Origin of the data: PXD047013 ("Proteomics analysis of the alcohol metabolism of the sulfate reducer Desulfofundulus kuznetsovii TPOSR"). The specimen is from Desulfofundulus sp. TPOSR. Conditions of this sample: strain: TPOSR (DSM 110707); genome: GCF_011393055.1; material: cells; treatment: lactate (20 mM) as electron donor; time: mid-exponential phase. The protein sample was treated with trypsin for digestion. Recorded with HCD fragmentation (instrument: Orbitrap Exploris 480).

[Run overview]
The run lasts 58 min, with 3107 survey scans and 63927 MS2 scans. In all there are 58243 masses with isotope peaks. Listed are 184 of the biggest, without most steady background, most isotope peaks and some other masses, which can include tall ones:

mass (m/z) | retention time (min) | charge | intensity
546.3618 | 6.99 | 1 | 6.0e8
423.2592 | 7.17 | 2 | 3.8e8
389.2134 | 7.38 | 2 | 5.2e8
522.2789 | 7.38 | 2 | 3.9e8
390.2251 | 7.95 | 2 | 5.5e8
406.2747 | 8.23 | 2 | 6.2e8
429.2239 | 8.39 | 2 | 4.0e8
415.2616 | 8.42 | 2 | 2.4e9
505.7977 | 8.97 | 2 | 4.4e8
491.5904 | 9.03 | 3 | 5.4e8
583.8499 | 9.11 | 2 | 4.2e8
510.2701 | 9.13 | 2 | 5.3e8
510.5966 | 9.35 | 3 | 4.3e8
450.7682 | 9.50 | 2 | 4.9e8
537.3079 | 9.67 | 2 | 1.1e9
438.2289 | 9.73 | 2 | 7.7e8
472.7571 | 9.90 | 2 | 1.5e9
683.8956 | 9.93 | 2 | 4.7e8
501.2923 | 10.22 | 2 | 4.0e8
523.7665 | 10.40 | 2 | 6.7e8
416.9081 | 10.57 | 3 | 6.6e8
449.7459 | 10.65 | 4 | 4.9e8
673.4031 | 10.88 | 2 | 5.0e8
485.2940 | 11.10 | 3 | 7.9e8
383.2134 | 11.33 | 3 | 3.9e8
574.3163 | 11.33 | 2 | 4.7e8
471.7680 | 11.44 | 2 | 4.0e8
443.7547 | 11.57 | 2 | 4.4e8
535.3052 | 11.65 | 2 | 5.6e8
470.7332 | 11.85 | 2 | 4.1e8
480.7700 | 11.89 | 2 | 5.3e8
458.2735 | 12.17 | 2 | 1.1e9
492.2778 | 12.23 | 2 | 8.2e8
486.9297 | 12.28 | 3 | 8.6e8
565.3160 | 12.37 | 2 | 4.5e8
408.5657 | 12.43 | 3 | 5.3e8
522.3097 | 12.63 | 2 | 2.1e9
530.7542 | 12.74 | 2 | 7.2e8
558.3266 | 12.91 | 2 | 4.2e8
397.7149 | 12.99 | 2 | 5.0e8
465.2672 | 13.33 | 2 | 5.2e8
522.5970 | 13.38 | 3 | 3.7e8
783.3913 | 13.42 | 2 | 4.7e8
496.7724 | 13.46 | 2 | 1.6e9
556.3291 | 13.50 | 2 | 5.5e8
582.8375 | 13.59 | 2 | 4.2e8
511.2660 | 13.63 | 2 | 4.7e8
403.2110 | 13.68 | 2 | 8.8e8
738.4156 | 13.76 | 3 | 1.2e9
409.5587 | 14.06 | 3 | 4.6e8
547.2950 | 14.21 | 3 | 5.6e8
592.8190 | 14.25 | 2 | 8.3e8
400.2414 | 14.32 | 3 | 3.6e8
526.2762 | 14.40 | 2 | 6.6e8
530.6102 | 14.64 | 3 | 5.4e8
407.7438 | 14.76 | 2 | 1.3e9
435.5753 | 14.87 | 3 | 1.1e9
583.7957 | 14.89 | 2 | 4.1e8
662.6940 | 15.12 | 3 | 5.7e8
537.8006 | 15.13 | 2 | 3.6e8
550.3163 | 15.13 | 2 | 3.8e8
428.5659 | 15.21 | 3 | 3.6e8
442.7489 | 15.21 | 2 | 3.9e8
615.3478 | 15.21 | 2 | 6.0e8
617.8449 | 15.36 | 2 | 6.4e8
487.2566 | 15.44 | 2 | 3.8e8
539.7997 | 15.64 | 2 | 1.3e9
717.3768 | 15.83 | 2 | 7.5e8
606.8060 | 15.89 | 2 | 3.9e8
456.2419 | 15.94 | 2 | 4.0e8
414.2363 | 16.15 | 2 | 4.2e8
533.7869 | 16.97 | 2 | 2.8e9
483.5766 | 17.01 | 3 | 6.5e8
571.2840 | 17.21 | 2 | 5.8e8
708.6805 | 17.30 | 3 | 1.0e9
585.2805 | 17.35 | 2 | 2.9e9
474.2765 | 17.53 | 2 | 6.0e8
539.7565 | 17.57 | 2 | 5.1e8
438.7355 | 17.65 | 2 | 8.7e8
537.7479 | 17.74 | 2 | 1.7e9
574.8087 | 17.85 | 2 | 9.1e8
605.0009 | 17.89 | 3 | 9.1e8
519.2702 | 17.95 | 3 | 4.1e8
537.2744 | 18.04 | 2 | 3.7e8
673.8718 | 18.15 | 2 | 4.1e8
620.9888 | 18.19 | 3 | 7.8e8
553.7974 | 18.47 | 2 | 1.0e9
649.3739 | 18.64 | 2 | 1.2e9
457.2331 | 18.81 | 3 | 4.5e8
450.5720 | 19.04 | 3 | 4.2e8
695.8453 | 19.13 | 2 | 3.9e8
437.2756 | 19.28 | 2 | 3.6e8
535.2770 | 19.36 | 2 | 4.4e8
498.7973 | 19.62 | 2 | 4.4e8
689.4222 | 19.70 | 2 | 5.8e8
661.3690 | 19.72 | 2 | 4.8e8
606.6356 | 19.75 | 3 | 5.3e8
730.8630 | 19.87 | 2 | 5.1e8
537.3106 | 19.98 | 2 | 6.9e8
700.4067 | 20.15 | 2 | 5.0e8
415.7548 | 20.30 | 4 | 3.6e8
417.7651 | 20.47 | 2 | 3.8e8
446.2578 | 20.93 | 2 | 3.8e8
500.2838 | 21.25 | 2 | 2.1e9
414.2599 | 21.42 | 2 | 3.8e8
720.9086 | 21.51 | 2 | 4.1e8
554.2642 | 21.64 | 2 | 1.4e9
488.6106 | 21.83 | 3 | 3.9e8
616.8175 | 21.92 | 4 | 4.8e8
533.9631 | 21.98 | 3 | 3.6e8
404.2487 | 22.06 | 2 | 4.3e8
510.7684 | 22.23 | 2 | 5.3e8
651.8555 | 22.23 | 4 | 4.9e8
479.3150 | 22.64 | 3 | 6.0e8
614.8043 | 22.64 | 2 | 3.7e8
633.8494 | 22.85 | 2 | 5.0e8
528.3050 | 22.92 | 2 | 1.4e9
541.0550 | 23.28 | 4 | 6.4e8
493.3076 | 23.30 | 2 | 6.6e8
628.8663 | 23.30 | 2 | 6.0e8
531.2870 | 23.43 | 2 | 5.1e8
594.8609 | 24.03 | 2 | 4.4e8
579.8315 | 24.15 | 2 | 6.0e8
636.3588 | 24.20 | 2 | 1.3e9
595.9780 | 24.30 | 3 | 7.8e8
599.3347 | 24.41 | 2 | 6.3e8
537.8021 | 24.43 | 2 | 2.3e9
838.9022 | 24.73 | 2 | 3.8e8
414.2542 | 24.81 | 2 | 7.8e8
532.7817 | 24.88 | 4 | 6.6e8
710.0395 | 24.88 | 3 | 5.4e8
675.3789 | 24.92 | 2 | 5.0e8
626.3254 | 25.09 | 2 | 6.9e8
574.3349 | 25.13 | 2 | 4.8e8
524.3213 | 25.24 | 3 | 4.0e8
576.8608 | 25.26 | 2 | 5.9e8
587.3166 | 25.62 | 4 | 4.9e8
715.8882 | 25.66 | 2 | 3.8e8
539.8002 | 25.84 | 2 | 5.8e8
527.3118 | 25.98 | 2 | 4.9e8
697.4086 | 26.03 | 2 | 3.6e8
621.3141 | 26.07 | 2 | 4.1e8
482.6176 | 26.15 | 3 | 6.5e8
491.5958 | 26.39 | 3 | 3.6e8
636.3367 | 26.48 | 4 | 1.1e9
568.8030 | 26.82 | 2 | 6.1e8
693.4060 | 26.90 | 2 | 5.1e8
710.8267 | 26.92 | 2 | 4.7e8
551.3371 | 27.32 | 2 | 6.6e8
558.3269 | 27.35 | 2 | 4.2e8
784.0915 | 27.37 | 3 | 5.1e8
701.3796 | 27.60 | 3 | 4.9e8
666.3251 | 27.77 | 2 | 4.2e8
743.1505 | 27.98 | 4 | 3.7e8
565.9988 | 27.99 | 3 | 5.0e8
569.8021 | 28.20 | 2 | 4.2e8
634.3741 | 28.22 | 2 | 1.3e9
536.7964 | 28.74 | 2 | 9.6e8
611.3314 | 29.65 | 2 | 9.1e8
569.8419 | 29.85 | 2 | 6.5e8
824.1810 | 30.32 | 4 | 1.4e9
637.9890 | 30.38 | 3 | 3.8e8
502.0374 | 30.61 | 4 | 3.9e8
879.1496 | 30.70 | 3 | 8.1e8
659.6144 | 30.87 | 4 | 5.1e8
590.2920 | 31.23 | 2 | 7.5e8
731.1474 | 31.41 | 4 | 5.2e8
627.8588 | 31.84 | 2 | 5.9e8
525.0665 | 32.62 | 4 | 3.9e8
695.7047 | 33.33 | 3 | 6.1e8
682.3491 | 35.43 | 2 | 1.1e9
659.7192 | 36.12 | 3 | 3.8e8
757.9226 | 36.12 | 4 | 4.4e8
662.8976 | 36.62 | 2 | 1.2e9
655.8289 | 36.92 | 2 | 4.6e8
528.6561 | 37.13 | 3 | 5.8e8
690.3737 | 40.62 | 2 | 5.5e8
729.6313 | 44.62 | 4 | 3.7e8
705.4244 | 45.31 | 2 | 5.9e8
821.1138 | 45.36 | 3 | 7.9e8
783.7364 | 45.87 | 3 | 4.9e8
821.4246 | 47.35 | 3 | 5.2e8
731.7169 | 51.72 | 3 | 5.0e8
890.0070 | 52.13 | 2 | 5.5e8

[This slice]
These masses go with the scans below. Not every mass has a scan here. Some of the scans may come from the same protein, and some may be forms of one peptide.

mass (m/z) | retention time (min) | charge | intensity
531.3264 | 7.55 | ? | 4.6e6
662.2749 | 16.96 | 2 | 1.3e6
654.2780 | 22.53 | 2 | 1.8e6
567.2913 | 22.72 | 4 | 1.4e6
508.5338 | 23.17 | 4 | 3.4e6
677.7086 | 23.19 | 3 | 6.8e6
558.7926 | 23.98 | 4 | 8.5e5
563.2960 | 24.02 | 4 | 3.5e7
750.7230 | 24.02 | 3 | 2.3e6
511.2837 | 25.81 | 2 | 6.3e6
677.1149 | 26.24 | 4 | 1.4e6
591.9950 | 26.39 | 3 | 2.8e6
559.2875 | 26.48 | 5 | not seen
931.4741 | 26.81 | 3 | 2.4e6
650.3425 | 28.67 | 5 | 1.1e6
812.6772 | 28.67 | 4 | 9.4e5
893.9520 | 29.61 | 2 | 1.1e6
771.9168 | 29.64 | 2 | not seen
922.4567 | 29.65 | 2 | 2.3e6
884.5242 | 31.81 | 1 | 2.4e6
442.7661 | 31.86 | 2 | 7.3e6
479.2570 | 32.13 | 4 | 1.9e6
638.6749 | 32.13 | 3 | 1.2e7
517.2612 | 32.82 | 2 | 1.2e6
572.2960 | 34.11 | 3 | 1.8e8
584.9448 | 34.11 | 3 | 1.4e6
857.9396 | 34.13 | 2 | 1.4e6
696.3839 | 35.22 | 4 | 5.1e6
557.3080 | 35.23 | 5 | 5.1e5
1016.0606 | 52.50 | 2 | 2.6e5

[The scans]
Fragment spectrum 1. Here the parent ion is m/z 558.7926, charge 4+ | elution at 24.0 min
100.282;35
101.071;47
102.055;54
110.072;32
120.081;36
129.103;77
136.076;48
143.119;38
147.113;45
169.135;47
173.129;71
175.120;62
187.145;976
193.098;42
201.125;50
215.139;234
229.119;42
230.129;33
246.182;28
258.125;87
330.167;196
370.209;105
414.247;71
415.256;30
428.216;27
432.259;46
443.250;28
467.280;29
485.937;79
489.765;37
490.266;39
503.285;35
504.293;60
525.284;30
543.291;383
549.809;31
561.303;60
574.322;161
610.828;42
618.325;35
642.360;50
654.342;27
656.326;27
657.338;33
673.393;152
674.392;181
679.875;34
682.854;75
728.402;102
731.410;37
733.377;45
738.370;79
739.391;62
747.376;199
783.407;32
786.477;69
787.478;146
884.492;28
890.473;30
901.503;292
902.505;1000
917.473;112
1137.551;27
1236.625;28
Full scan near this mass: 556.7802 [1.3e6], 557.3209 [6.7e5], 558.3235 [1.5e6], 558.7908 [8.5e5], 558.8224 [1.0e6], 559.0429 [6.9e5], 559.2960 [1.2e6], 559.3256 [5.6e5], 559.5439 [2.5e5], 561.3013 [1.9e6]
Peak labels:
m/z 175.120: y1 +R
m/z 432.259: y4 +GTV
m/z 543.291: y5 +E[Dehydrated]
m/z 642.360: y6 +V
m/z 370.209: y7++ +P
m/z 258.125: b2 +AW
m/z 489.765: b8++
m/z 610.828: b10++ +LE
m/z 654.342: b11++ +S
m/z 682.854: b12++ +G
m/z 747.376: b13++ +E
m/z 414.247: y4-H2O
m/z 525.284: y5-H2O
m/z 1236.625: y12-H2O
m/z 467.280: b4-H2O
m/z 738.370: b13-H2O++
m/z 230.129: a2
m/z 330.167: int(LES)
m/z 102.055: imm. E
m/z 110.072: imm. H
m/z 490.266: b8++ M+1
Best candidate: AWVKLNEHLESGEPVE[Dehydrated]GTVR [moderate] or AWVKLNEHLESGEPVEGT[Dehydrated]VR [very weak]
The doubt is over which residue is modified.

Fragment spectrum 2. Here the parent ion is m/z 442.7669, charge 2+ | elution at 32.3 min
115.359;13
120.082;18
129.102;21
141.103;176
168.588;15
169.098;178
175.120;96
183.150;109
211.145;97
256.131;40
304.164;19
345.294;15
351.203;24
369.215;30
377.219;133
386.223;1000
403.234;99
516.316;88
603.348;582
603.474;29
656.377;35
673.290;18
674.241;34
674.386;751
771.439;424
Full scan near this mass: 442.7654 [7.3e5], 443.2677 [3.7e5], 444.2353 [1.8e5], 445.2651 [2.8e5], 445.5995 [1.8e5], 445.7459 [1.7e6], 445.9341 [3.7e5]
Peak labels:
m/z 175.120: y1 +R
m/z 304.164: y2 +E
m/z 403.234: y3 +V
m/z 516.316: y4 +L
m/z 603.348: y5 +S
m/z 674.386: y6 +A
m/z 771.439: y7 +P
m/z 386.223: y7++
m/z 211.145: b2 +LP
m/z 369.215: b4 +AS
m/z 656.377: y6-H2O
m/z 377.219: y7-H2O++
m/z 351.203: b4-H2O
m/z 183.150: a2
m/z 141.103: int(PA-CO)
m/z 169.098: int(PA)
m/z 256.131: int(PAS)
Best candidate: LPASLVER [very strong]

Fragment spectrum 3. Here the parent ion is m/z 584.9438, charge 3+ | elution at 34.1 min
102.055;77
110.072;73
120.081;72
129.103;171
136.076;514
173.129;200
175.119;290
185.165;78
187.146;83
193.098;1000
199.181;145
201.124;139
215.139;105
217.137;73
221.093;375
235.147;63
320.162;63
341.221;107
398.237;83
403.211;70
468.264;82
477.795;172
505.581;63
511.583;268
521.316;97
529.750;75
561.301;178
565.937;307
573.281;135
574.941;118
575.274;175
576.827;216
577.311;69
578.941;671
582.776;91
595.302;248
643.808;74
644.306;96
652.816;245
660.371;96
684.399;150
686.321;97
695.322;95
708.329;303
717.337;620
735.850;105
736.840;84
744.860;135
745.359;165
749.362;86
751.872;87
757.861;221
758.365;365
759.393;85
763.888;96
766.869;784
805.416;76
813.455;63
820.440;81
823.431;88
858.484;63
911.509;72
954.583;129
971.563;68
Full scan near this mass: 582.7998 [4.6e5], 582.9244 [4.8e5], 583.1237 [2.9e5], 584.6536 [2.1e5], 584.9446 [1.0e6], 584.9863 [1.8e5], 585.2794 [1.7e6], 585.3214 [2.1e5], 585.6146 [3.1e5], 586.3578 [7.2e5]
Peak labels:
m/z 175.119: y1 +R
m/z 561.301: y5
m/z 660.371: y6 +V
m/z 823.431: y7 +Y
m/z 652.816: y11++
m/z 717.337: y12++ +E
m/z 766.869: y13++ +V
m/z 511.583: y13+++
m/z 565.937: y14+++ +Y
m/z 221.093: b2 +GY
m/z 320.162: b3 +V
m/z 805.416: y7-H2O
m/z 403.211: y7-H2O++
m/z 643.808: y11-H2O++
m/z 644.306: y11-NH3++
m/z 708.329: y12-H2O++
m/z 757.861: y13-H2O++
m/z 758.365: y13-NH3++
m/z 193.098: a2
m/z 578.941: prec-H2O+++
m/z 173.129: int(LS-CO)
m/z 201.124: int(LS)
m/z 102.055: imm. E
m/z 136.076: imm. Y
Best candidate: GYVEDLSKYVGETVR, carrying a calcium ion in place of two protons (+37.947 Da) at an undetermined site [strong]

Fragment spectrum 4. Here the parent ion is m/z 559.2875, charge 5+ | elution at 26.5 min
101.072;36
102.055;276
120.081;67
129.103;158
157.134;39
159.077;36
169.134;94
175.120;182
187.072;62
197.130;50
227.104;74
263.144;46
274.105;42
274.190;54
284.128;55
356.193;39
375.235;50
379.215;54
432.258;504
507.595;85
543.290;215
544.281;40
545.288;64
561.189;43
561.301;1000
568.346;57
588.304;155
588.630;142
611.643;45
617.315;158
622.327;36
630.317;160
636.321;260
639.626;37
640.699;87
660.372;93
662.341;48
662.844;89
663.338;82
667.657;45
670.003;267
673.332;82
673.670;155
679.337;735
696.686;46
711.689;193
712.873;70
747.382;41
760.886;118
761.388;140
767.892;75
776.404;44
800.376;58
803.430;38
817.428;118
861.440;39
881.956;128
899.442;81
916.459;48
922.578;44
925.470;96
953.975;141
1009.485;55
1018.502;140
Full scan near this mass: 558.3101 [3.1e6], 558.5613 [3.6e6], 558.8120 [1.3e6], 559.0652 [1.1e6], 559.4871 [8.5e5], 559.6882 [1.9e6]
Peak labels:
m/z 175.120: y1 +R
m/z 274.190: y2 +V
m/z 375.235: y3 +T
m/z 432.258: y4 +G
m/z 561.301: y5 +E
m/z 660.372: y6 +V
m/z 379.215: y7++ +P
m/z 187.072: b2 +AD
m/z 800.376: b7
m/z 899.442: b8 +V
m/z 760.886: b13++
m/z 507.595: b13+++
m/z 817.428: b14++ +L
m/z 545.288: b14+++
m/z 881.956: b15++ +E
m/z 588.304: b15+++
m/z 925.470: b16++ +S
m/z 617.315: b16+++
m/z 953.975: b17++ +G
m/z 636.321: b17+++
m/z 1018.502: b18++ +E
m/z 679.337: b18+++
m/z 711.689: b19+++ +P
m/z 543.290: y5-H2O
m/z 544.281: y5-NH3
m/z 916.459: b16-H2O++
m/z 1009.485: b18-H2O++
m/z 159.077: a2
m/z 169.134: int(PV-CO)
m/z 197.130: int(PV)
m/z 227.104: int(EP)
m/z 274.105: int(ESG)
m/z 284.128: int(GEP)
m/z 102.055: imm. E
m/z 761.388: b13++ M+1
Best candidate: ADAERAWVKLNEHLESGEPVEGTVR [very strong]

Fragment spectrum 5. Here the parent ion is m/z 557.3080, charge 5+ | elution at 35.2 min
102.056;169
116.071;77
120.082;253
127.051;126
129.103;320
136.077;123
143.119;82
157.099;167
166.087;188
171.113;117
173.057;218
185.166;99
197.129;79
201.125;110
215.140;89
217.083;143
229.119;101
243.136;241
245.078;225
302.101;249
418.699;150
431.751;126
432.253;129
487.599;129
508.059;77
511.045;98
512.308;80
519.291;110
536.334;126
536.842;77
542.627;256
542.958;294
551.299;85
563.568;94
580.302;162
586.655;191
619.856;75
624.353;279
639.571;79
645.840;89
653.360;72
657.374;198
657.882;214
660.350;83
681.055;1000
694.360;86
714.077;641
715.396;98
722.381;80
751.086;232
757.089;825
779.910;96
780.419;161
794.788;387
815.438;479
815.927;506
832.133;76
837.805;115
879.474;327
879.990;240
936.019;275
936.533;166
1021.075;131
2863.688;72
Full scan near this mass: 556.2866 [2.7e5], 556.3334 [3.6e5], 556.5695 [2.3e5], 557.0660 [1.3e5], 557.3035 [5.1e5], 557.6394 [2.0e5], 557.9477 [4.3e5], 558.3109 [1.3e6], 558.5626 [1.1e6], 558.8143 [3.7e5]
Peak labels:
m/z 432.253: y3 +KER
m/z 519.291: y4 +S
m/z 536.334: y9++
m/z 657.882: y11++ +NE
m/z 715.396: y12++ +D
m/z 779.910: y13++ +E
m/z 815.438: y14++ +A
m/z 879.474: y15++ +K
m/z 586.655: y15+++
m/z 936.019: y16++ +I
m/z 624.353: y16+++
m/z 657.374: y17+++ +V
m/z 1021.075: y18++ +A
m/z 681.055: y18+++
m/z 714.077: y19+++ +V
m/z 757.089: y20+++ +E
m/z 794.788: y21+++ +I
m/z 837.805: y22+++ +E
m/z 157.099: b2 +VG
m/z 129.103: a2
m/z 143.119: int(VA-CO)
m/z 171.113: int(VA)
m/z 173.057: int(GD)
m/z 201.125: int(LS)
m/z 215.140: int(EI-CO)
m/z 217.083: int(DE-CO)
m/z 229.119: int(EV)
m/z 243.136: int(EI)
m/z 245.078: int(DE)
m/z 302.101: int(GDE)
m/z 102.056: imm. E
Best candidate: VGDEIEVAVIKAEDNEGRLILSKER [very strong]

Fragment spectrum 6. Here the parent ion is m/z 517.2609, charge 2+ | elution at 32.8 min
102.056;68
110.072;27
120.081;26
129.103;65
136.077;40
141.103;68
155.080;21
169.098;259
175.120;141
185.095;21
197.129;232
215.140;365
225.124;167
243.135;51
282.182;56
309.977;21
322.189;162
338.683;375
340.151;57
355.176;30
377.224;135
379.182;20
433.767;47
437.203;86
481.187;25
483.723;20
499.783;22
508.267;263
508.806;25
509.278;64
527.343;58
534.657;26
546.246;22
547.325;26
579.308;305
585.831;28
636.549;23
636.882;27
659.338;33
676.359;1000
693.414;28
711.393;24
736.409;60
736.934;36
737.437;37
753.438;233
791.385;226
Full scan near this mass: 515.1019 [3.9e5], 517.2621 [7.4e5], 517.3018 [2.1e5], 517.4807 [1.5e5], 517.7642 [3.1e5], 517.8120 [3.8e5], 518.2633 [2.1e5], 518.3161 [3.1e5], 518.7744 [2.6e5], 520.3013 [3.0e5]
Peak labels:
m/z 175.120: y1 +R
m/z 322.189: y2 +F
m/z 508.267: y3 +W
m/z 579.308: y4 +A
m/z 676.359: y5 +P
m/z 338.683: y5++
m/z 791.385: y6 +D
m/z 243.135: b2 +EL
m/z 659.338: y5-NH3
m/z 225.124: b2-H2O
m/z 340.151: b3-H2O
m/z 437.203: b4-H2O
m/z 102.056: a1
m/z 215.140: a2
m/z 141.103: int(PA-CO)
m/z 169.098: int(PA)
m/z 355.176: int(PAW)
m/z 120.081: imm. F
Best candidate: ELDPAWFR [very strong]

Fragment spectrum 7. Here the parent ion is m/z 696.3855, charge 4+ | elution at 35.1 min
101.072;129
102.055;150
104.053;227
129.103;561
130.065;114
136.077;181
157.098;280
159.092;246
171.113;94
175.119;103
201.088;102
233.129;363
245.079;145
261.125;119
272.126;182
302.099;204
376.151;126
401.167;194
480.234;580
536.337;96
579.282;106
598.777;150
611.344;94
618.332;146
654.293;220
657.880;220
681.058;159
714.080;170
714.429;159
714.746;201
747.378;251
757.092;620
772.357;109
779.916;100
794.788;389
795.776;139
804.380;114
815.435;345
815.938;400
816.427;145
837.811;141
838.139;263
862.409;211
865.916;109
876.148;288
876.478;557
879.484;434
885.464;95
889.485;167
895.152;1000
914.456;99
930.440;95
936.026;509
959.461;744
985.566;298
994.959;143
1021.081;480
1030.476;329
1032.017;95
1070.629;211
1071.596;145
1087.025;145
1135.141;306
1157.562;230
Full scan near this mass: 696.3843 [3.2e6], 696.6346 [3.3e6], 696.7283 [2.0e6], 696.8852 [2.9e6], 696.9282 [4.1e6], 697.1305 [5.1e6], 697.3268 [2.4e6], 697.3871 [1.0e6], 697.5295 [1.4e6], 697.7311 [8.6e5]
The same neutral mass as scan 5, in a different charge state and at about the same time. Shared peaks include scan 5's y15++, y16++, y18++, y18+++, y19+++, y20+++, y21+++ and y22+++.
Peak labels:
m/z 175.119: y1 +R
m/z 536.337: y9++
m/z 657.880: y11++ +NE
m/z 779.916: y13++ +ED
m/z 815.435: y14++ +A
m/z 879.484: y15++ +K
m/z 936.026: y16++ +I
m/z 985.566: y17++ +V
m/z 1021.081: y18++ +A
m/z 681.058: y18+++
m/z 714.080: y19+++ +V
m/z 1135.141: y20++ +E
m/z 757.092: y20+++
m/z 794.788: y21+++ +I
m/z 837.811: y22+++ +E
m/z 876.148: y23+++ +D
m/z 895.152: y24+++ +G
m/z 157.098: b2 +VG
m/z 272.126: b3 +D
m/z 401.167: b4 +E
m/z 129.103: a2
m/z 171.113: int(VA)
m/z 201.088: int(AE)
m/z 245.079: int(DE)
m/z 302.099: int(GDE)
m/z 102.055: imm. E
m/z 815.938: y14++ M+1
m/z 838.139: y22+++ M+1
m/z 876.478: y23+++ M+1
Best candidate: VGDEIEVAVIKAEDNEGRLILSKER [very strong]

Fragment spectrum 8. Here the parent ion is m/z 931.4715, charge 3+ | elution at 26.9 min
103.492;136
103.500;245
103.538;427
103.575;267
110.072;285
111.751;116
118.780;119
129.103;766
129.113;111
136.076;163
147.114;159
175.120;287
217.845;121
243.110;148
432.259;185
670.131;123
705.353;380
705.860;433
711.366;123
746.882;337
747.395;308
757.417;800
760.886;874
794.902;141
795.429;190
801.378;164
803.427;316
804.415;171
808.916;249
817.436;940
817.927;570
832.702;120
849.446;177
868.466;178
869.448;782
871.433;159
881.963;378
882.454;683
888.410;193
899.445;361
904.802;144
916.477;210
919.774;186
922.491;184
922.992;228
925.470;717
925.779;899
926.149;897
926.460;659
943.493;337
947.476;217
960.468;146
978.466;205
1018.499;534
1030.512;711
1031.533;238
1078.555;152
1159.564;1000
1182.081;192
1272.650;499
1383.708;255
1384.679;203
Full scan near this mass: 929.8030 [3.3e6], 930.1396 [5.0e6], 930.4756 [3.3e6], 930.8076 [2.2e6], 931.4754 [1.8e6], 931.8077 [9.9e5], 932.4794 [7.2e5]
The same neutral mass as scan 4, at another charge and at about the same time. Recurring here: scan 4's b8, b13++, b14++, b15++, b16++, b18++, y1 and y4.
Peak labels:
m/z 175.120: y1 +R
m/z 432.259: y4 +GTV
m/z 757.417: y7 +PVE
m/z 943.493: y9 +GE
m/z 1030.512: y10 +S
m/z 1159.564: y11 +E
m/z 1272.650: y12 +L
m/z 705.353: y13++ +H
m/z 947.476: y17++
m/z 899.445: b8
m/z 1383.708: b12
m/z 760.886: b13++ +H
m/z 817.436: b14++ +L
m/z 881.963: b15++ +E
m/z 925.470: b16++ +S
m/z 1018.499: b18++ +GE
m/z 868.466: y8-H2O
m/z 869.448: y8-NH3
m/z 926.460: y9-NH3
m/z 808.916: b14-NH3++
m/z 110.072: imm. H
m/z 129.113: imm. R
m/z 705.860: y13++ M+1
Best candidate: ADAERAWVKLNEHLESGEPVEGTVR [strong]

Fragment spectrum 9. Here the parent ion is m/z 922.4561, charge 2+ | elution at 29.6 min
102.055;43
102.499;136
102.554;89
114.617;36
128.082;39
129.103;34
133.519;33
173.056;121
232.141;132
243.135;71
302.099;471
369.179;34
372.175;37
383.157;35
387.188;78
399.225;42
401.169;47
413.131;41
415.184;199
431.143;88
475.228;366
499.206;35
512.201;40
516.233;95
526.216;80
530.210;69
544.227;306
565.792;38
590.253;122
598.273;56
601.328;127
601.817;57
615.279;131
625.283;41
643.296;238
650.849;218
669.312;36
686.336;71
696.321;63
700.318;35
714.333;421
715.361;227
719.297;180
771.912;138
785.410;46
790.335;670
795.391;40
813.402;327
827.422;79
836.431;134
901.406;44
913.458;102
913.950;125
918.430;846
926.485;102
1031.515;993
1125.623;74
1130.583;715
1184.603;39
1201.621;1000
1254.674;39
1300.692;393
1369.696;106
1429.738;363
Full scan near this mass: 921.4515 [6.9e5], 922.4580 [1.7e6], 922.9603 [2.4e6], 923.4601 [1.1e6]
Peak labels:
m/z 232.141: y2 +GR
m/z 475.228: y4 +NE
m/z 590.253: y5 +D
m/z 719.297: y6 +E
m/z 790.335: y7 +A
m/z 918.430: y8 +K
m/z 1031.515: y9 +I
m/z 1130.583: y10 +V
m/z 565.792: y10++
m/z 1201.621: y11 +A
m/z 1300.692: y12 +V
m/z 650.849: y12++
m/z 1429.738: y13 +E
m/z 771.912: y14++ +I
m/z 836.431: y15++ +E
m/z 173.056: b2 +GD
m/z 302.099: b3 +E
m/z 415.184: b4 +I
m/z 544.227: b5 +E
m/z 643.296: b6 +V
m/z 714.333: b7 +A
m/z 813.402: b8 +V
m/z 926.485: b9 +I
m/z 1125.623: b11 +KA
m/z 1369.696: b13 +ED
m/z 901.406: y8-NH3
m/z 1184.603: y11-NH3
m/z 827.422: y15-H2O++
m/z 526.216: b5-H2O
m/z 625.283: b6-H2O
m/z 696.321: b7-H2O
m/z 795.391: b8-H2O
m/z 387.188: a4
m/z 516.233: a5
m/z 686.336: a7
m/z 785.410: a8
m/z 913.458: prec-H2O++
m/z 913.950: prec-NH3++
m/z 243.135: int(EI)
m/z 372.175: int(EIE)
m/z 399.225: int(EVAV)
m/z 102.055: imm. E
Best candidate: GDEIEVAVIKAEDNEGR [very strong]

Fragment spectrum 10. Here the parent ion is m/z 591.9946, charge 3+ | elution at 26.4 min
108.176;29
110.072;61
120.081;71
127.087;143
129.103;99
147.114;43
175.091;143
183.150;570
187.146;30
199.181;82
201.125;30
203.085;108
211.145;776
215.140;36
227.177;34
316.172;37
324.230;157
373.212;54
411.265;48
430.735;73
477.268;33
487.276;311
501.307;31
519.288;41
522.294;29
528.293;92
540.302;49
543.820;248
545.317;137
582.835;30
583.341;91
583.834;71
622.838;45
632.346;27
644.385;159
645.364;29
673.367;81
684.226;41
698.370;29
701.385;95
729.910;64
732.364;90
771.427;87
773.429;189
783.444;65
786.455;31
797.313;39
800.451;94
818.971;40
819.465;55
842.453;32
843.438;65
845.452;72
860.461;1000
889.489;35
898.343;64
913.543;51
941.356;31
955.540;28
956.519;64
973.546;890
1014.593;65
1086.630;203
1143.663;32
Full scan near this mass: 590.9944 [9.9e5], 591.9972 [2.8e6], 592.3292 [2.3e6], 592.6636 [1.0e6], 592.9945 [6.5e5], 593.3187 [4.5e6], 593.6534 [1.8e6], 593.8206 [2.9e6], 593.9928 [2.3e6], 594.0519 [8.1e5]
Peak labels:
m/z 147.114: y1 +K
m/z 373.212: y3 +PE
m/z 501.307: y4 +K
m/z 701.385: y6 +AE
m/z 800.451: y7 +V
m/z 913.543: y8 +L
m/z 1014.593: y9 +T
m/z 622.838: y11++ +TE
m/z 673.367: y12++ +T
m/z 729.910: y13++ +L
m/z 786.455: y14++ +I
m/z 203.085: b2 +AM
m/z 316.172: b3 +I
m/z 129.103: y1-H2O
m/z 843.438: b8-H2O
m/z 956.519: b9-H2O
m/z 175.091: a2
Best candidate: AMILTTETLVAEKPEK [strong]

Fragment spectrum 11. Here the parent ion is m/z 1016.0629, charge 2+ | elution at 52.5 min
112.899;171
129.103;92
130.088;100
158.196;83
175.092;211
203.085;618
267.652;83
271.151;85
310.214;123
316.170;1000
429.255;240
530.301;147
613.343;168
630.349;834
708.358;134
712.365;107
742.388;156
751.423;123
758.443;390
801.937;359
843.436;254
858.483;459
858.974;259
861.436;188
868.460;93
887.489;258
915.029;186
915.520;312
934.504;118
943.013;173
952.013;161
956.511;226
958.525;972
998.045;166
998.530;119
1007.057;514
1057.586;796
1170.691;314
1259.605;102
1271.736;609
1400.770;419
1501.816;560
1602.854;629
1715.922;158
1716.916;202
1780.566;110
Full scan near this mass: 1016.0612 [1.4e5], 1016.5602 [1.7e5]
Compared with scan 10, this peptide measures about 257.15 Da heavier. The peaks in common include scan 10's b2 and b3. Moved by the same mass: scan 10's y3 to 630.349 (y5 here), y4 to 758.443 (y6 here), y6 to 958.525 (y8 here), y7 to 1057.586 (y9 here), y8 to 1170.691 (y10 here).
Peak labels:
m/z 630.349: y5
m/z 758.443: y6 +K
m/z 887.489: y7 +E
m/z 958.525: y8 +A
m/z 1057.586: y9 +V
m/z 1170.691: y10 +L
m/z 1271.736: y11 +T
m/z 1400.770: y12 +E
m/z 1501.816: y13 +T
m/z 751.423: y13++
m/z 1602.854: y14 +T
m/z 801.937: y14++
m/z 1715.922: y15 +L
m/z 858.483: y15++
m/z 915.029: y16++ +I
m/z 203.085: b2 +AM
m/z 316.170: b3 +I
m/z 429.255: b4 +L
m/z 530.301: b5 +T
m/z 861.436: b8 +TET
m/z 943.013: b17++
m/z 129.103: y1-H2O
m/z 130.088: y1-NH3
m/z 613.343: b6-H2O
m/z 742.388: b7-H2O
m/z 843.436: b8-H2O
m/z 956.511: b9-H2O
m/z 934.504: b17-NH3++
m/z 175.092: a2
m/z 1007.057: prec-H2O++
m/z 1716.916: y15 M+1
Best candidate: AMILTTETLVAEKPEKEK [very strong]

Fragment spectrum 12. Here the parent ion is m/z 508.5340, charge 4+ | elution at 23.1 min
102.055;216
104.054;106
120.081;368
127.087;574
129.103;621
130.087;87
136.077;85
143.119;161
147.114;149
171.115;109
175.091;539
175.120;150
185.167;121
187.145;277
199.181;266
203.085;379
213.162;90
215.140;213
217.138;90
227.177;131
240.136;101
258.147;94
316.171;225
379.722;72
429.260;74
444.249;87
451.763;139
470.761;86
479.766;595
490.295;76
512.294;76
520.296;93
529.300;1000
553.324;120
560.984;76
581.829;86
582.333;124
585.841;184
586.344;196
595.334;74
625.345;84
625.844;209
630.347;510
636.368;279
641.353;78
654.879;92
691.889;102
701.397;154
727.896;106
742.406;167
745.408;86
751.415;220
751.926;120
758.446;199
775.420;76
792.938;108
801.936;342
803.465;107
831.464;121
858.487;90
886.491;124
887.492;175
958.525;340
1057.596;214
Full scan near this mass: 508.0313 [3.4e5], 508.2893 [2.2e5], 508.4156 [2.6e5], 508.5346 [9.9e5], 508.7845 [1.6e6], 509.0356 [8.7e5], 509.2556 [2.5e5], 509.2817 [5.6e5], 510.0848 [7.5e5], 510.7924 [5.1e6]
Same neutral mass as scan 11, at another charge, but 29 min earlier. Recurring here: that scan's y5, y6, y7, y8, y9, y13++, y14++ and y15++.
Peak labels:
m/z 147.114: y1 +K
m/z 630.347: y5
m/z 758.446: y6 +K
m/z 379.722: y6++
m/z 887.492: y7 +E
m/z 444.249: y7++
m/z 958.525: y8 +A
m/z 479.766: y8++
m/z 1057.596: y9 +V
m/z 529.300: y9++
m/z 585.841: y10++ +L
m/z 636.368: y11++ +T
m/z 751.415: y13++ +TE
m/z 801.936: y14++ +T
m/z 858.487: y15++ +L
m/z 203.085: b2 +AM
m/z 316.171: b3 +I
m/z 429.260: b4 +L
m/z 701.397: b13++
m/z 129.103: y1-H2O
m/z 130.087: y1-NH3
m/z 258.147: y2-H2O
m/z 470.761: y8-H2O++
m/z 520.296: y9-H2O++
m/z 691.889: y12-H2O++
m/z 742.406: y13-H2O++
m/z 792.938: y14-H2O++
m/z 512.294: b5-H2O
m/z 175.091: a2
m/z 143.119: int(VA-CO)
m/z 171.115: int(VA)
m/z 185.167: int(LV-CO)
m/z 187.145: int(LT-CO)
m/z 199.181: int(IL-CO)
m/z 213.162: int(LV)
m/z 215.140: int(LT)
m/z 227.177: int(IL)
m/z 102.055: imm. E
m/z 104.054: imm. M
m/z 586.344: y10++ M+1
Best candidate: AMILTTETLVAEKPEKEK [very strong]

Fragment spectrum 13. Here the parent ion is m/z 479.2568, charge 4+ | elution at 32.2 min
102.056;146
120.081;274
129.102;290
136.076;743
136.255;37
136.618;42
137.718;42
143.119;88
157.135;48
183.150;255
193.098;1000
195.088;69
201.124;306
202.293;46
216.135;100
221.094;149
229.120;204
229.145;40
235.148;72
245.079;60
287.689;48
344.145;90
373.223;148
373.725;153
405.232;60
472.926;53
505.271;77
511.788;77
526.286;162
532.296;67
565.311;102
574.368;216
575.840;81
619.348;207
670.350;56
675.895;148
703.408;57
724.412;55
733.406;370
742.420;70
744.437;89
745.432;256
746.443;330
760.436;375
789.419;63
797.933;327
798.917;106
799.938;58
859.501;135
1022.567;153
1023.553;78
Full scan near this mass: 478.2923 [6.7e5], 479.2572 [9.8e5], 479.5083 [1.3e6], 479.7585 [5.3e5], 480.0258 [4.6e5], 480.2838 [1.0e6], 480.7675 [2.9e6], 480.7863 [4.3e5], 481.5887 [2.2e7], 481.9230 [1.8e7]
Compared with scan 3, this peptide measures about 161.19 Da heavier. The peaks in common include scan 3's b2. Moved by the same mass, divided by the ion's charge: that scan's y11++ to 733.406 (y13++ here), y12++ to 797.933 (y14++ here), y13+++ to 565.311 (y15+++ here).
Peak labels:
m/z 574.368: y5
m/z 287.689: y5++
m/z 703.408: y6 +E
m/z 760.436: y7 +G
m/z 859.501: y8 +V
m/z 1022.567: y9 +Y
m/z 511.788: y9++
m/z 575.840: y10++ +K
m/z 619.348: y11++ +S
m/z 675.895: y12++ +L
m/z 733.406: y13++ +D
m/z 797.933: y14++ +E
m/z 532.296: y14+++
m/z 565.311: y15+++ +V
m/z 221.094: b2 +GY
m/z 129.102: y1-H2O
m/z 201.124: y2-NH3
m/z 742.420: y7-H2O
m/z 724.412: y13-H2O++
m/z 789.419: y14-NH3++
m/z 193.098: a2
m/z 216.135: int(SK)
m/z 229.120: int(VE)
m/z 245.079: int(ED)
m/z 344.145: int(VED)
m/z 102.056: imm. E
m/z 136.076: imm. Y
Best candidate: GYVEDLSKYVGETVRAK [very strong]

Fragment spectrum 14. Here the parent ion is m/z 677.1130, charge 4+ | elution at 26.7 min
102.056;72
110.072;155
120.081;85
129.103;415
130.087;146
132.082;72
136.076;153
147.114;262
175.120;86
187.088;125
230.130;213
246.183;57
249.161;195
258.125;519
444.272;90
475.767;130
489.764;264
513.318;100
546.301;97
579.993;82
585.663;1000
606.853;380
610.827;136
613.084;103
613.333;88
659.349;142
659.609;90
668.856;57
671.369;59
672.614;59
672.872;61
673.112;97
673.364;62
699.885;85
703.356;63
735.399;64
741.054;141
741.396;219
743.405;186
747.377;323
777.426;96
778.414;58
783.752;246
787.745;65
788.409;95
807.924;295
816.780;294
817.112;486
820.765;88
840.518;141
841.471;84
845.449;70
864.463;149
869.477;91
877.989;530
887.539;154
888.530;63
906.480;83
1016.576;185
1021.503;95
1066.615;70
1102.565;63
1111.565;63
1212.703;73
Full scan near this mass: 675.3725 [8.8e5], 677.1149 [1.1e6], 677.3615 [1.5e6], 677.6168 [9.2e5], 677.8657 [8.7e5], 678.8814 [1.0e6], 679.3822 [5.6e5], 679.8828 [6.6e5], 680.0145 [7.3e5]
Peak labels:
m/z 147.114: y1 +K
m/z 246.183: y2 +V
m/z 887.539: y8
m/z 444.272: y8++
m/z 1016.576: y9 +E
m/z 1212.703: y11 +PV
m/z 606.853: y11++
m/z 671.369: y12++ +E
m/z 699.885: y13++ +G
m/z 743.405: y14++ +S
m/z 807.924: y15++ +E
m/z 864.463: y16++ +L
m/z 703.356: y19+++ +NEH
m/z 741.054: y20+++ +L
m/z 783.752: y21+++ +K
m/z 816.780: y22+++ +V
m/z 258.125: b2 +AW
m/z 841.471: b7
m/z 489.764: b8++ +H
m/z 546.301: b9++ +L
m/z 610.827: b10++ +E
m/z 747.377: b13++ +SGE
m/z 845.449: b15++ +PV
m/z 787.745: b21+++
m/z 820.765: b22+++ +V
m/z 129.103: y1-H2O
m/z 130.087: y1-NH3
m/z 1102.565: y20-NH3++
m/z 230.130: a2
m/z 672.614: prec-H2O++++
m/z 672.872: prec-NH3++++
m/z 102.056: imm. E
m/z 110.072: imm. H
m/z 817.112: y22+++ M+1
Best candidate: AWVKLNEHLESGEPVEGTVREVVK [very strong]

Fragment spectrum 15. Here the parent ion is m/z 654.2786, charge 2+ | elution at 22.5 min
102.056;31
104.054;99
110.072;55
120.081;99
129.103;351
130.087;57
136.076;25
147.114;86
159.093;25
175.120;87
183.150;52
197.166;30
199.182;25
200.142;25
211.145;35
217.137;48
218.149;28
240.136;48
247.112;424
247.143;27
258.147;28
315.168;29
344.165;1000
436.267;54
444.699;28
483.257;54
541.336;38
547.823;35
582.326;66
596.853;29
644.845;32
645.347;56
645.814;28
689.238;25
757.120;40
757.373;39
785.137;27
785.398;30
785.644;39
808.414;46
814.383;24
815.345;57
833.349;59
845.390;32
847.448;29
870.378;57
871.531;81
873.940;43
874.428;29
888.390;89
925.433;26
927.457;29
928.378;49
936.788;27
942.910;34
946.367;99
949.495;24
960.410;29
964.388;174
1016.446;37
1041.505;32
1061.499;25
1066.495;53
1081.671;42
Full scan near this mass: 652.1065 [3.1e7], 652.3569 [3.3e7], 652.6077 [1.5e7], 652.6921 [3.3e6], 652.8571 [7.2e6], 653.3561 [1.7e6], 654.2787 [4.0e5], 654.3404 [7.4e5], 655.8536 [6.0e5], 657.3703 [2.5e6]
Peak labels:
m/z 247.112: y2 +PM
m/z 344.165: y3 +P
m/z 258.147: b2 +EK
m/z 833.349: b9
m/z 964.388: b10 +M
m/z 240.136: b2-H2O
m/z 815.345: b9-H2O
m/z 102.056: a1
m/z 104.054: imm. M
Best candidate: EKDTGMGGGMPPM [strong]

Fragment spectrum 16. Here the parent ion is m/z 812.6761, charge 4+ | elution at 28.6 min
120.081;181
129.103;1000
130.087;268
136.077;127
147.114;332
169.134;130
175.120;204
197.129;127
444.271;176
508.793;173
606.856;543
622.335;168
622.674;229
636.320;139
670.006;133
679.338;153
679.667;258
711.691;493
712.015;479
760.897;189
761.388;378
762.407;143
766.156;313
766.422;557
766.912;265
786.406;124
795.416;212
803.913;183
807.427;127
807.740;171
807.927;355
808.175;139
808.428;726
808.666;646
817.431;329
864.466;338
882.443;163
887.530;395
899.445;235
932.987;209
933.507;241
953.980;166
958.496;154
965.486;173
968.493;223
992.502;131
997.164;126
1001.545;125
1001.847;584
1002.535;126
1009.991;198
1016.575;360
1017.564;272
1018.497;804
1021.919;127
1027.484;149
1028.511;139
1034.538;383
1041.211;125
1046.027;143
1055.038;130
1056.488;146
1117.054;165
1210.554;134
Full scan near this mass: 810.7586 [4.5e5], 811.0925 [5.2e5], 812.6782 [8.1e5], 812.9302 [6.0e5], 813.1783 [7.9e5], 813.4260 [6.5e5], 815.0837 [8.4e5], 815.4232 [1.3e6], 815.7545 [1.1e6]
Relative to scan 4, the neutral mass is about 455.27 Da heavier. The peaks in common include scan 4's b8, b13++, b14++, b17++, b17+++, b18++, b18+++ and b19+++. Shifted by that mass, divided by the ion's charge: scan 4's y4 to 887.530 (y8 here), y5 to 1016.575 (y9 here), y7++ to 606.856 (y11++ here).
Peak labels:
m/z 147.114: y1 +K
m/z 887.530: y8
m/z 444.271: y8++
m/z 1016.575: y9 +E
m/z 508.793: y9++
m/z 606.856: y11++ +PV
m/z 807.927: y15++
m/z 864.466: y16++ +L
m/z 932.987: y17++ +H
m/z 622.335: y17+++
m/z 899.445: b8
m/z 760.897: b13++
m/z 817.431: b14++ +L
m/z 953.980: b17++ +ESG
m/z 636.320: b17+++
m/z 1018.497: b18++ +E
m/z 679.338: b18+++
m/z 711.691: b19+++ +P
m/z 968.493: b26+++
m/z 1034.538: b28+++ +VV
m/z 129.103: y1-H2O
m/z 130.087: y1-NH3
m/z 1046.027: y19-NH3++
m/z 1009.991: b18-NH3++
m/z 808.175: prec-H2O++++
m/z 808.428: prec-NH3++++
m/z 169.134: int(PV-CO)
m/z 197.129: int(PV)
m/z 622.674: y17+++ M+1
m/z 679.667: b18+++ M+1
Best candidate: ADAERAWVKLNEHLESGEPVEGTVREVVK [strong]

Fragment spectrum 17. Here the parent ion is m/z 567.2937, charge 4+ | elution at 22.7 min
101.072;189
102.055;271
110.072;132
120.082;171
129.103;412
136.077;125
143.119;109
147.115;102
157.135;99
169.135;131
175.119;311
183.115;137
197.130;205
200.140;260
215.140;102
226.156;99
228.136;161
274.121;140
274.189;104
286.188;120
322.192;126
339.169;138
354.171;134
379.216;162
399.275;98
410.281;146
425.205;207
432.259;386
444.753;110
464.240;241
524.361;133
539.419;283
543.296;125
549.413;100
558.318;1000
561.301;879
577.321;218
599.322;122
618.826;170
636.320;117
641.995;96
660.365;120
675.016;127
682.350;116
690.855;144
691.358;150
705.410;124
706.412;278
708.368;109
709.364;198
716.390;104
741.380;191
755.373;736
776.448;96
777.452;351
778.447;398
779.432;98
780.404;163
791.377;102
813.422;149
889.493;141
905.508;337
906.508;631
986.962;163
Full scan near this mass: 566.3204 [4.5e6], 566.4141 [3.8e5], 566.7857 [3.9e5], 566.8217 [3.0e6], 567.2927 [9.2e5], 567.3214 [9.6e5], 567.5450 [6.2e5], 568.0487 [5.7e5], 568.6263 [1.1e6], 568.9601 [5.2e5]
Peak labels:
m/z 175.119: y1 +R
m/z 274.189: y2 +V
m/z 432.259: y4 +GT
m/z 561.301: y5 +E
m/z 660.365: y6 +V
m/z 379.216: y7++ +P
m/z 274.121: b2 +AW[Oxidation]
m/z 618.826: b10++
m/z 690.855: b12++ +SG
m/z 755.373: b13++ +E
m/z 543.296: y5-H2O
m/z 102.055: imm. E
m/z 110.072: imm. H
m/z 691.358: b12++ M+1
Best candidate: AW[Oxidation]VKLNEHLESGEPVEGTVR [weak]

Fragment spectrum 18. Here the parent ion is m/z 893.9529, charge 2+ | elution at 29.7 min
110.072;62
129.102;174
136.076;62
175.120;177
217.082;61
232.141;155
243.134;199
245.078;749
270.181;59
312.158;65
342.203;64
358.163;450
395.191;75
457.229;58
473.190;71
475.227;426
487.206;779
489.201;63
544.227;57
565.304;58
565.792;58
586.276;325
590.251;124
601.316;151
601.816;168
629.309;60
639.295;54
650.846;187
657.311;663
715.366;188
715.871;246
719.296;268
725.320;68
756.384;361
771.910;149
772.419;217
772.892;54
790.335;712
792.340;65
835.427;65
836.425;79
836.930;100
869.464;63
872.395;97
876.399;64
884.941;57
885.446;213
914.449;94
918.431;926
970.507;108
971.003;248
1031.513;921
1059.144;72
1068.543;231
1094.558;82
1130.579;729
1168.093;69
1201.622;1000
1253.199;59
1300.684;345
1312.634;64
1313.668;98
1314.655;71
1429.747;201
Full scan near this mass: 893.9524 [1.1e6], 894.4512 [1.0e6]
Against scan 9, the neutral mass is about 57.01 Da lighter. Recurring here: scan 9's y10, y10++, y11, y12, y12++, y13, y14++ and y15++. Shifted by that mass: that scan's b6 to 586.276 (b5 here), b7 to 657.311 (b6 here), b8 to 756.384 (b7 here), b9 to 869.464 (b8 here).
Peak labels:
m/z 175.120: y1 +R
m/z 232.141: y2 +G
m/z 475.227: y4 +NE
m/z 590.251: y5 +D
m/z 719.296: y6 +E
m/z 790.335: y7 +A
m/z 918.431: y8 +K
m/z 1031.513: y9 +I
m/z 1130.579: y10 +V
m/z 565.792: y10++
m/z 1201.622: y11 +A
m/z 601.316: y11++
m/z 1300.684: y12 +V
m/z 650.846: y12++
m/z 1429.747: y13 +E
m/z 715.366: y13++
m/z 771.910: y14++ +I
m/z 836.425: y15++ +E
m/z 245.078: b2 +DE
m/z 358.163: b3 +I
m/z 487.206: b4 +E
m/z 586.276: b5 +V
m/z 657.311: b6 +A
m/z 756.384: b7 +V
m/z 869.464: b8 +I
m/z 639.295: b6-H2O
m/z 217.082: a2
m/z 884.941: prec-H2O++
m/z 885.446: prec-NH3++
m/z 243.134: int(EI)
m/z 270.181: int(VAV)
m/z 342.203: int(IEV)
m/z 601.816: y11++ M+1
m/z 715.871: y13++ M+1
m/z 836.930: y15++ M+1
Best candidate: DEIEVAVIKAEDNEGR [very strong]

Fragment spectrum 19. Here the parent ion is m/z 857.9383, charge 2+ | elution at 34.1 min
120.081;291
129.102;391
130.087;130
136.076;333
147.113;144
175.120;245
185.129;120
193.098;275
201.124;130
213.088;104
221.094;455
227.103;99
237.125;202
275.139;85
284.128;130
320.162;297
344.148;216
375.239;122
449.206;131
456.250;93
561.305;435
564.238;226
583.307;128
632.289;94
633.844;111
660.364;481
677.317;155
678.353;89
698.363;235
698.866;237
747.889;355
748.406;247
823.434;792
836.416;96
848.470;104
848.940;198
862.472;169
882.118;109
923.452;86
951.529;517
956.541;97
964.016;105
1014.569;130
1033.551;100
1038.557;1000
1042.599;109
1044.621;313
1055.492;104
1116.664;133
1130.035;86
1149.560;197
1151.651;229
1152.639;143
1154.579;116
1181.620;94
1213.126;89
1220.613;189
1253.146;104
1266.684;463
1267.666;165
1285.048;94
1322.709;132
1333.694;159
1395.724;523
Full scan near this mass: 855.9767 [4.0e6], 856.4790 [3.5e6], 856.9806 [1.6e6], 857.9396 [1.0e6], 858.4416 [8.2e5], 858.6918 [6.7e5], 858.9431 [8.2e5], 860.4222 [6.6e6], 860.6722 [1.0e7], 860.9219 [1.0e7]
Against scan 3, the neutral mass is about 37.95 Da lighter. The peaks in common include that scan's b2, b3, y1, y5, y6 and y7. Moved by the same mass, divided by the ion's charge: scan 3's y11++ to 633.844, y12++ to 698.363, y13++ to 747.889.
Peak labels:
m/z 175.120: y1 +R
m/z 375.239: y3 +TV
m/z 561.305: y5 +GE
m/z 660.364: y6 +V
m/z 823.434: y7 +Y
m/z 951.529: y8 +K
m/z 1038.557: y9 +S
m/z 1151.651: y10 +L
m/z 1266.684: y11 +D
m/z 633.844: y11++
m/z 1395.724: y12 +E
m/z 698.363: y12++
m/z 747.889: y13++ +V
m/z 221.094: b2 +GY
m/z 320.162: b3 +V
m/z 449.206: b4 +E
m/z 564.238: b5 +D
m/z 677.317: b6 +L
m/z 1055.492: b9 +SKY
m/z 1154.579: b10 +V
m/z 193.098: a2
m/z 848.940: prec-H2O++
m/z 201.124: int(LS)
m/z 344.148: int(VED)
m/z 136.076: imm. Y
m/z 698.866: y12++ M+1
Best candidate: GYVEDLSKYVGETVR [very strong]

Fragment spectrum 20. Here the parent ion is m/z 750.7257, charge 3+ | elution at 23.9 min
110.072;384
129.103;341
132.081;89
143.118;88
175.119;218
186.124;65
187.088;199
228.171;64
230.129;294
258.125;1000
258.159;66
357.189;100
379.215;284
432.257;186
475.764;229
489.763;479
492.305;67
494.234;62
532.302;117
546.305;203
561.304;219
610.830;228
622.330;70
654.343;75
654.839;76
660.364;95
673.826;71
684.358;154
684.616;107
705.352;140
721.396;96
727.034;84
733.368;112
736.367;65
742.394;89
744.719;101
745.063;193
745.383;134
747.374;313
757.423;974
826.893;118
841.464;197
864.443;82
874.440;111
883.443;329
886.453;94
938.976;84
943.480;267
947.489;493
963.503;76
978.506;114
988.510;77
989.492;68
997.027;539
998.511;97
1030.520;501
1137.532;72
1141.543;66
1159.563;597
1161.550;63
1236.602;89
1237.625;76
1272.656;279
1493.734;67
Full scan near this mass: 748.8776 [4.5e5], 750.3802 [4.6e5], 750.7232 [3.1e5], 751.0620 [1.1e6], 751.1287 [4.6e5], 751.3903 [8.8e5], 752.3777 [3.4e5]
Relative to scan 14, this peptide measures about 455.27 Da lighter. Recurring here: that scan's b2, b7, b8++, b9++, b10++ and b13++. Shifted by that mass, divided by the ion's charge: that scan's y9 to 561.304 (y5 here), y11 to 757.423 (y7 here), y11++ to 379.215 (y7++ here).
Peak labels:
m/z 175.119: y1 +R
m/z 432.257: y4 +GTV
m/z 561.304: y5 +E
m/z 660.364: y6 +V
m/z 757.423: y7 +P
m/z 379.215: y7++
m/z 886.453: y8 +E
m/z 943.480: y9 +G
m/z 1030.520: y10 +S
m/z 1159.563: y11 +E
m/z 1272.656: y12 +L
m/z 705.352: y13++ +H
m/z 826.893: y15++ +NE
m/z 883.443: y16++ +L
m/z 947.489: y17++ +K
m/z 997.027: y18++ +V
m/z 258.125: b2 +AW
m/z 357.189: b3 +V
m/z 841.464: b7
m/z 978.506: b8 +H
m/z 489.763: b8++
m/z 546.305: b9++ +L
m/z 610.830: b10++ +E
m/z 654.343: b11++ +S
m/z 1493.734: b13 +GE
m/z 747.374: b13++
m/z 1141.543: y11-H2O
m/z 874.440: y16-H2O++
m/z 938.976: y17-NH3++
m/z 988.510: y18-NH3++
m/z 230.129: a2
m/z 744.719: prec-H2O+++
m/z 228.171: int(VK)
m/z 494.234: int(LNEH)
m/z 110.072: imm. H
m/z 654.839: b11++ M+1
Best candidate: AWVKLNEHLESGEPVEGTVR [very strong]

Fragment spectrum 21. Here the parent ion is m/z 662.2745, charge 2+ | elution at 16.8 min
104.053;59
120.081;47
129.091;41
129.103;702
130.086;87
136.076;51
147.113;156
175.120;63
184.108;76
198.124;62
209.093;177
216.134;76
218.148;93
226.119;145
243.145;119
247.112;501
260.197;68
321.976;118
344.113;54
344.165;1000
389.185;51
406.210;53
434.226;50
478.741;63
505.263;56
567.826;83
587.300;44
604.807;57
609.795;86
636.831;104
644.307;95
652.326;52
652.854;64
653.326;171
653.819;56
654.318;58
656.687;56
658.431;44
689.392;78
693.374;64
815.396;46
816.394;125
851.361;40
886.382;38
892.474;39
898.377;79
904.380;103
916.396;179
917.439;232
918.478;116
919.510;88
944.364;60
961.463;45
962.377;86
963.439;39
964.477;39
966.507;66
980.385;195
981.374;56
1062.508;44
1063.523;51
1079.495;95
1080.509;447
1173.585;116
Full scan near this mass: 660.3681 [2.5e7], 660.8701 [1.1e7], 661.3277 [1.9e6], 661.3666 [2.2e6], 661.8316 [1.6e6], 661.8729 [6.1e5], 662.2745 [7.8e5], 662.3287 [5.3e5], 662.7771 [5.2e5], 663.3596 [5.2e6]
Peak labels:
m/z 247.112: y2 +PM
m/z 344.165: y3 +P
m/z 980.385: b10
m/z 962.377: b10-H2O
m/z 104.053: imm. M
Best candidate: EKDTGM[Oxidation]GGGMPPM [weak] or EKDTGMGGGM[Oxidation]PPM [very weak]
The doubt is over which residue is modified.
Looks chimeric with: NKYTYFASEAK (2+, m/z 661.33): y1 147.113, y2 218.148, b2 243.145, b3 406.210, y4 434.226, y5 505.263, y6 652.326, y7 815.396

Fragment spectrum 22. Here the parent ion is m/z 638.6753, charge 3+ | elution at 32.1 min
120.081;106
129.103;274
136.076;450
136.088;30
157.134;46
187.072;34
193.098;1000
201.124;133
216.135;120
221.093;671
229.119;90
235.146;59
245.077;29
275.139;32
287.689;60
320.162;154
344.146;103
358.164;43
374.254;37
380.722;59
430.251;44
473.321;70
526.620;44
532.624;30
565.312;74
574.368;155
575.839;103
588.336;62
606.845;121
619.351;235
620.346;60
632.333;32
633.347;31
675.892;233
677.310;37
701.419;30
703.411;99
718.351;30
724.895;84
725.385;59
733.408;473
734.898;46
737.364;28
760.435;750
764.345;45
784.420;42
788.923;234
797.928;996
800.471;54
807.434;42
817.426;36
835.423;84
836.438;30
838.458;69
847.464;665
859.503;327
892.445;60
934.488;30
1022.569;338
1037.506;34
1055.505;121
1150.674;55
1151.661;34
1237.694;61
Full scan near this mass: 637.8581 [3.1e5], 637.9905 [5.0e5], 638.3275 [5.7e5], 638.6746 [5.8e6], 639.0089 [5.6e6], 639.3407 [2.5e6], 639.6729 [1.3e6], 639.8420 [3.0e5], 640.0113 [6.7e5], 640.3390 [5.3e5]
Same neutral mass as scan 13, at another charge and at about the same time. The peaks in common include scan 13's y8, y9, y10++, y11++, y12++, y13++, y14++ and y15+++.
Peak labels:
m/z 374.254: y3 +RAK
m/z 473.321: y4 +V
m/z 574.368: y5 +T
m/z 287.689: y5++
m/z 703.411: y6 +E
m/z 760.435: y7 +G
m/z 380.722: y7++
m/z 859.503: y8 +V
m/z 430.251: y8++
m/z 1022.569: y9 +Y
m/z 1150.674: y10 +K
m/z 575.839: y10++
m/z 1237.694: y11 +S
m/z 619.351: y11++
m/z 675.892: y12++ +L
m/z 733.408: y13++ +D
m/z 797.928: y14++ +E
m/z 847.464: y15++ +V
m/z 565.312: y15+++
m/z 221.093: b2 +GY
m/z 320.162: b3 +V
m/z 764.345: b7
m/z 892.445: b8 +K
m/z 1055.505: b9 +Y
m/z 129.103: y1-H2O
m/z 201.124: y2-NH3
m/z 724.895: y13-NH3++
m/z 788.923: y14-H2O++
m/z 838.458: y15-H2O++
m/z 1037.506: b9-H2O
m/z 193.098: a2
m/z 187.072: int(GE)
m/z 216.135: int(SK)
m/z 229.119: int(VE)
m/z 245.077: int(ED)
m/z 344.146: int(VED)
m/z 358.164: int(EDL)
m/z 136.076: imm. Y
Best candidate: GYVEDLSKYVGETVRAK [very strong]

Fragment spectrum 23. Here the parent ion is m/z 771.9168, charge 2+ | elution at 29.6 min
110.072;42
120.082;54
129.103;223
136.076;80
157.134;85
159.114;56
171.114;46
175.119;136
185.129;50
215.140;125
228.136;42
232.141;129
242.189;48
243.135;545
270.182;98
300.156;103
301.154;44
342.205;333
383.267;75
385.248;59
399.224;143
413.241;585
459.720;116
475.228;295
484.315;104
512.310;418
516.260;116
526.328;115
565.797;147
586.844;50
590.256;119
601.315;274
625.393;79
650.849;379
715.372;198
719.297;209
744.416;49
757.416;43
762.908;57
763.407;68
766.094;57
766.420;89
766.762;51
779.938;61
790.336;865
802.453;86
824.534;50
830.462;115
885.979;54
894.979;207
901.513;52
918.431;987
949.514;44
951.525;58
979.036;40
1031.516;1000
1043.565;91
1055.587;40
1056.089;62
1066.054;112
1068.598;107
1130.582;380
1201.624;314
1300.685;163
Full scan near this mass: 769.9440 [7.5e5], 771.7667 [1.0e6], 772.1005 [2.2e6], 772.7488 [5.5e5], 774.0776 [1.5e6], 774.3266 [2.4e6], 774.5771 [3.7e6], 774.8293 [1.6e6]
Relative to scan 18, the neutral mass is about 244.07 Da lighter. Recurring here: that scan's y9, y10, y10++, y11, y11++, y12, y12++ and y13++. Moved by the same mass: that scan's b4 to 243.135 (b2 here), b5 to 342.205 (b3 here), b6 to 413.241 (b4 here), b7 to 512.310 (b5 here), b8 to 625.393 (b6 here).
Peak labels:
m/z 175.119: y1 +R
m/z 232.141: y2 +G
m/z 475.228: y4 +NE
m/z 590.256: y5 +D
m/z 719.297: y6 +E
m/z 790.336: y7 +A
m/z 918.431: y8 +K
m/z 459.720: y8++
m/z 1031.516: y9 +I
m/z 516.260: y9++
m/z 1130.582: y10 +V
m/z 565.797: y10++
m/z 1201.624: y11 +A
m/z 601.315: y11++
m/z 1300.685: y12 +V
m/z 650.849: y12++
m/z 715.372: y13++ +E
m/z 243.135: b2 +IE
m/z 342.205: b3 +V
m/z 413.241: b4 +A
m/z 512.310: b5 +V
m/z 625.393: b6 +I
m/z 824.534: b8 +KA
m/z 1068.598: b10 +ED
m/z 215.140: a2
m/z 385.248: a4
m/z 484.315: a5
m/z 762.908: prec-H2O++
m/z 763.407: prec-NH3++
m/z 171.114: int(VA)
m/z 242.189: int(IK)
m/z 270.182: int(VAV)
m/z 300.156: int(EVA)
m/z 383.267: int(VAVI)
m/z 399.224: int(EVAV)
Best candidate: IEVAVIKAEDNEGR [very strong]

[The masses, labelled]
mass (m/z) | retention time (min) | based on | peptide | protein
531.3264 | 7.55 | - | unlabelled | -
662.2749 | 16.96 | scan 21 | EKDTGM[Oxidation]GGGMPPM (only a guess) | groEL, if the peptide is right
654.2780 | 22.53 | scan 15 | EKDTGMGGGMPPM | groEL
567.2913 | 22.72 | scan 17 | AW[Oxidation]VKLNEHLESGEPVEGTVR (only a guess) | ispH, if the peptide is right
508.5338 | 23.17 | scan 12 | AMILTTETLVAEKPEKEK | groEL
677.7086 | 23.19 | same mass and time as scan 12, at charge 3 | AMILTTETLVAEKPEKEK | groEL
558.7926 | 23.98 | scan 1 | AWVKLNEHLESGEPVE[Dehydrated]GTVR (site uncertain) | ispH
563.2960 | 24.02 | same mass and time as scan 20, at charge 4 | AWVKLNEHLESGEPVEGTVR | ispH
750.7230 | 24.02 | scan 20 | AWVKLNEHLESGEPVEGTVR | ispH
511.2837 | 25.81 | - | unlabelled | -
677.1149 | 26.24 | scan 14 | AWVKLNEHLESGEPVEGTVREVVK | ispH
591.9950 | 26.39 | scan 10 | AMILTTETLVAEKPEK | groEL
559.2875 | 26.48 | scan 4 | ADAERAWVKLNEHLESGEPVEGTVR | ispH
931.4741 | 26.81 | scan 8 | ADAERAWVKLNEHLESGEPVEGTVR | ispH
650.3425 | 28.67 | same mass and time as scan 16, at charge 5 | ADAERAWVKLNEHLESGEPVEGTVREVVK | ispH
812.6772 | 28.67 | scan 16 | ADAERAWVKLNEHLESGEPVEGTVREVVK | ispH
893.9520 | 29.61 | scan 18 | DEIEVAVIKAEDNEGR | ispH
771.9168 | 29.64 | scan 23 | IEVAVIKAEDNEGR | ispH
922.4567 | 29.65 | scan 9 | GDEIEVAVIKAEDNEGR | ispH
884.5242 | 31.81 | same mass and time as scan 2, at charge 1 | LPASLVER | ispH
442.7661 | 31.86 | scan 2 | LPASLVER | ispH
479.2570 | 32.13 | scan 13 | GYVEDLSKYVGETVRAK | ispH
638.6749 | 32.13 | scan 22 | GYVEDLSKYVGETVRAK | ispH
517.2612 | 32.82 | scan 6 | ELDPAWFR | ispH
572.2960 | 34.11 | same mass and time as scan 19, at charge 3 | GYVEDLSKYVGETVR | ispH
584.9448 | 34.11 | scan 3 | GYVEDLSKYVGETVR and a calcium ion in place of two protons (+37.947 Da), position not fixed by the fragments | ispH
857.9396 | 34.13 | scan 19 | GYVEDLSKYVGETVR | ispH
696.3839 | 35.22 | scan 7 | VGDEIEVAVIKAEDNEGRLILSKER | ispH
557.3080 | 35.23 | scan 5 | VGDEIEVAVIKAEDNEGRLILSKER | ispH
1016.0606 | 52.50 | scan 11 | AMILTTETLVAEKPEKEK | groEL

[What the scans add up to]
- Scans 1, 2, 3, 4, 5, 6, 7, 8, 9, 13, 14, 16, 18, 19, 20, 22 and 23: 12 peptides of 4-hydroxy-3-methylbut-2-enyl diphosphate reductase (ispH, A0A1M6HHQ0, Desulfofundulus thermosubterraneus). These scans cover residues 221-228, 391-444 and 457-481 of its 709 residues. Scan 17 may belong here too.
- Scans 10, 11, 12 and 15: 3 peptides of Chaperonin GroEL (groEL, A0A1M6E6S5, Desulfofundulus thermosubterraneus). These scans cover residues 511-539 of its 539 residues. Scan 21 may belong here too.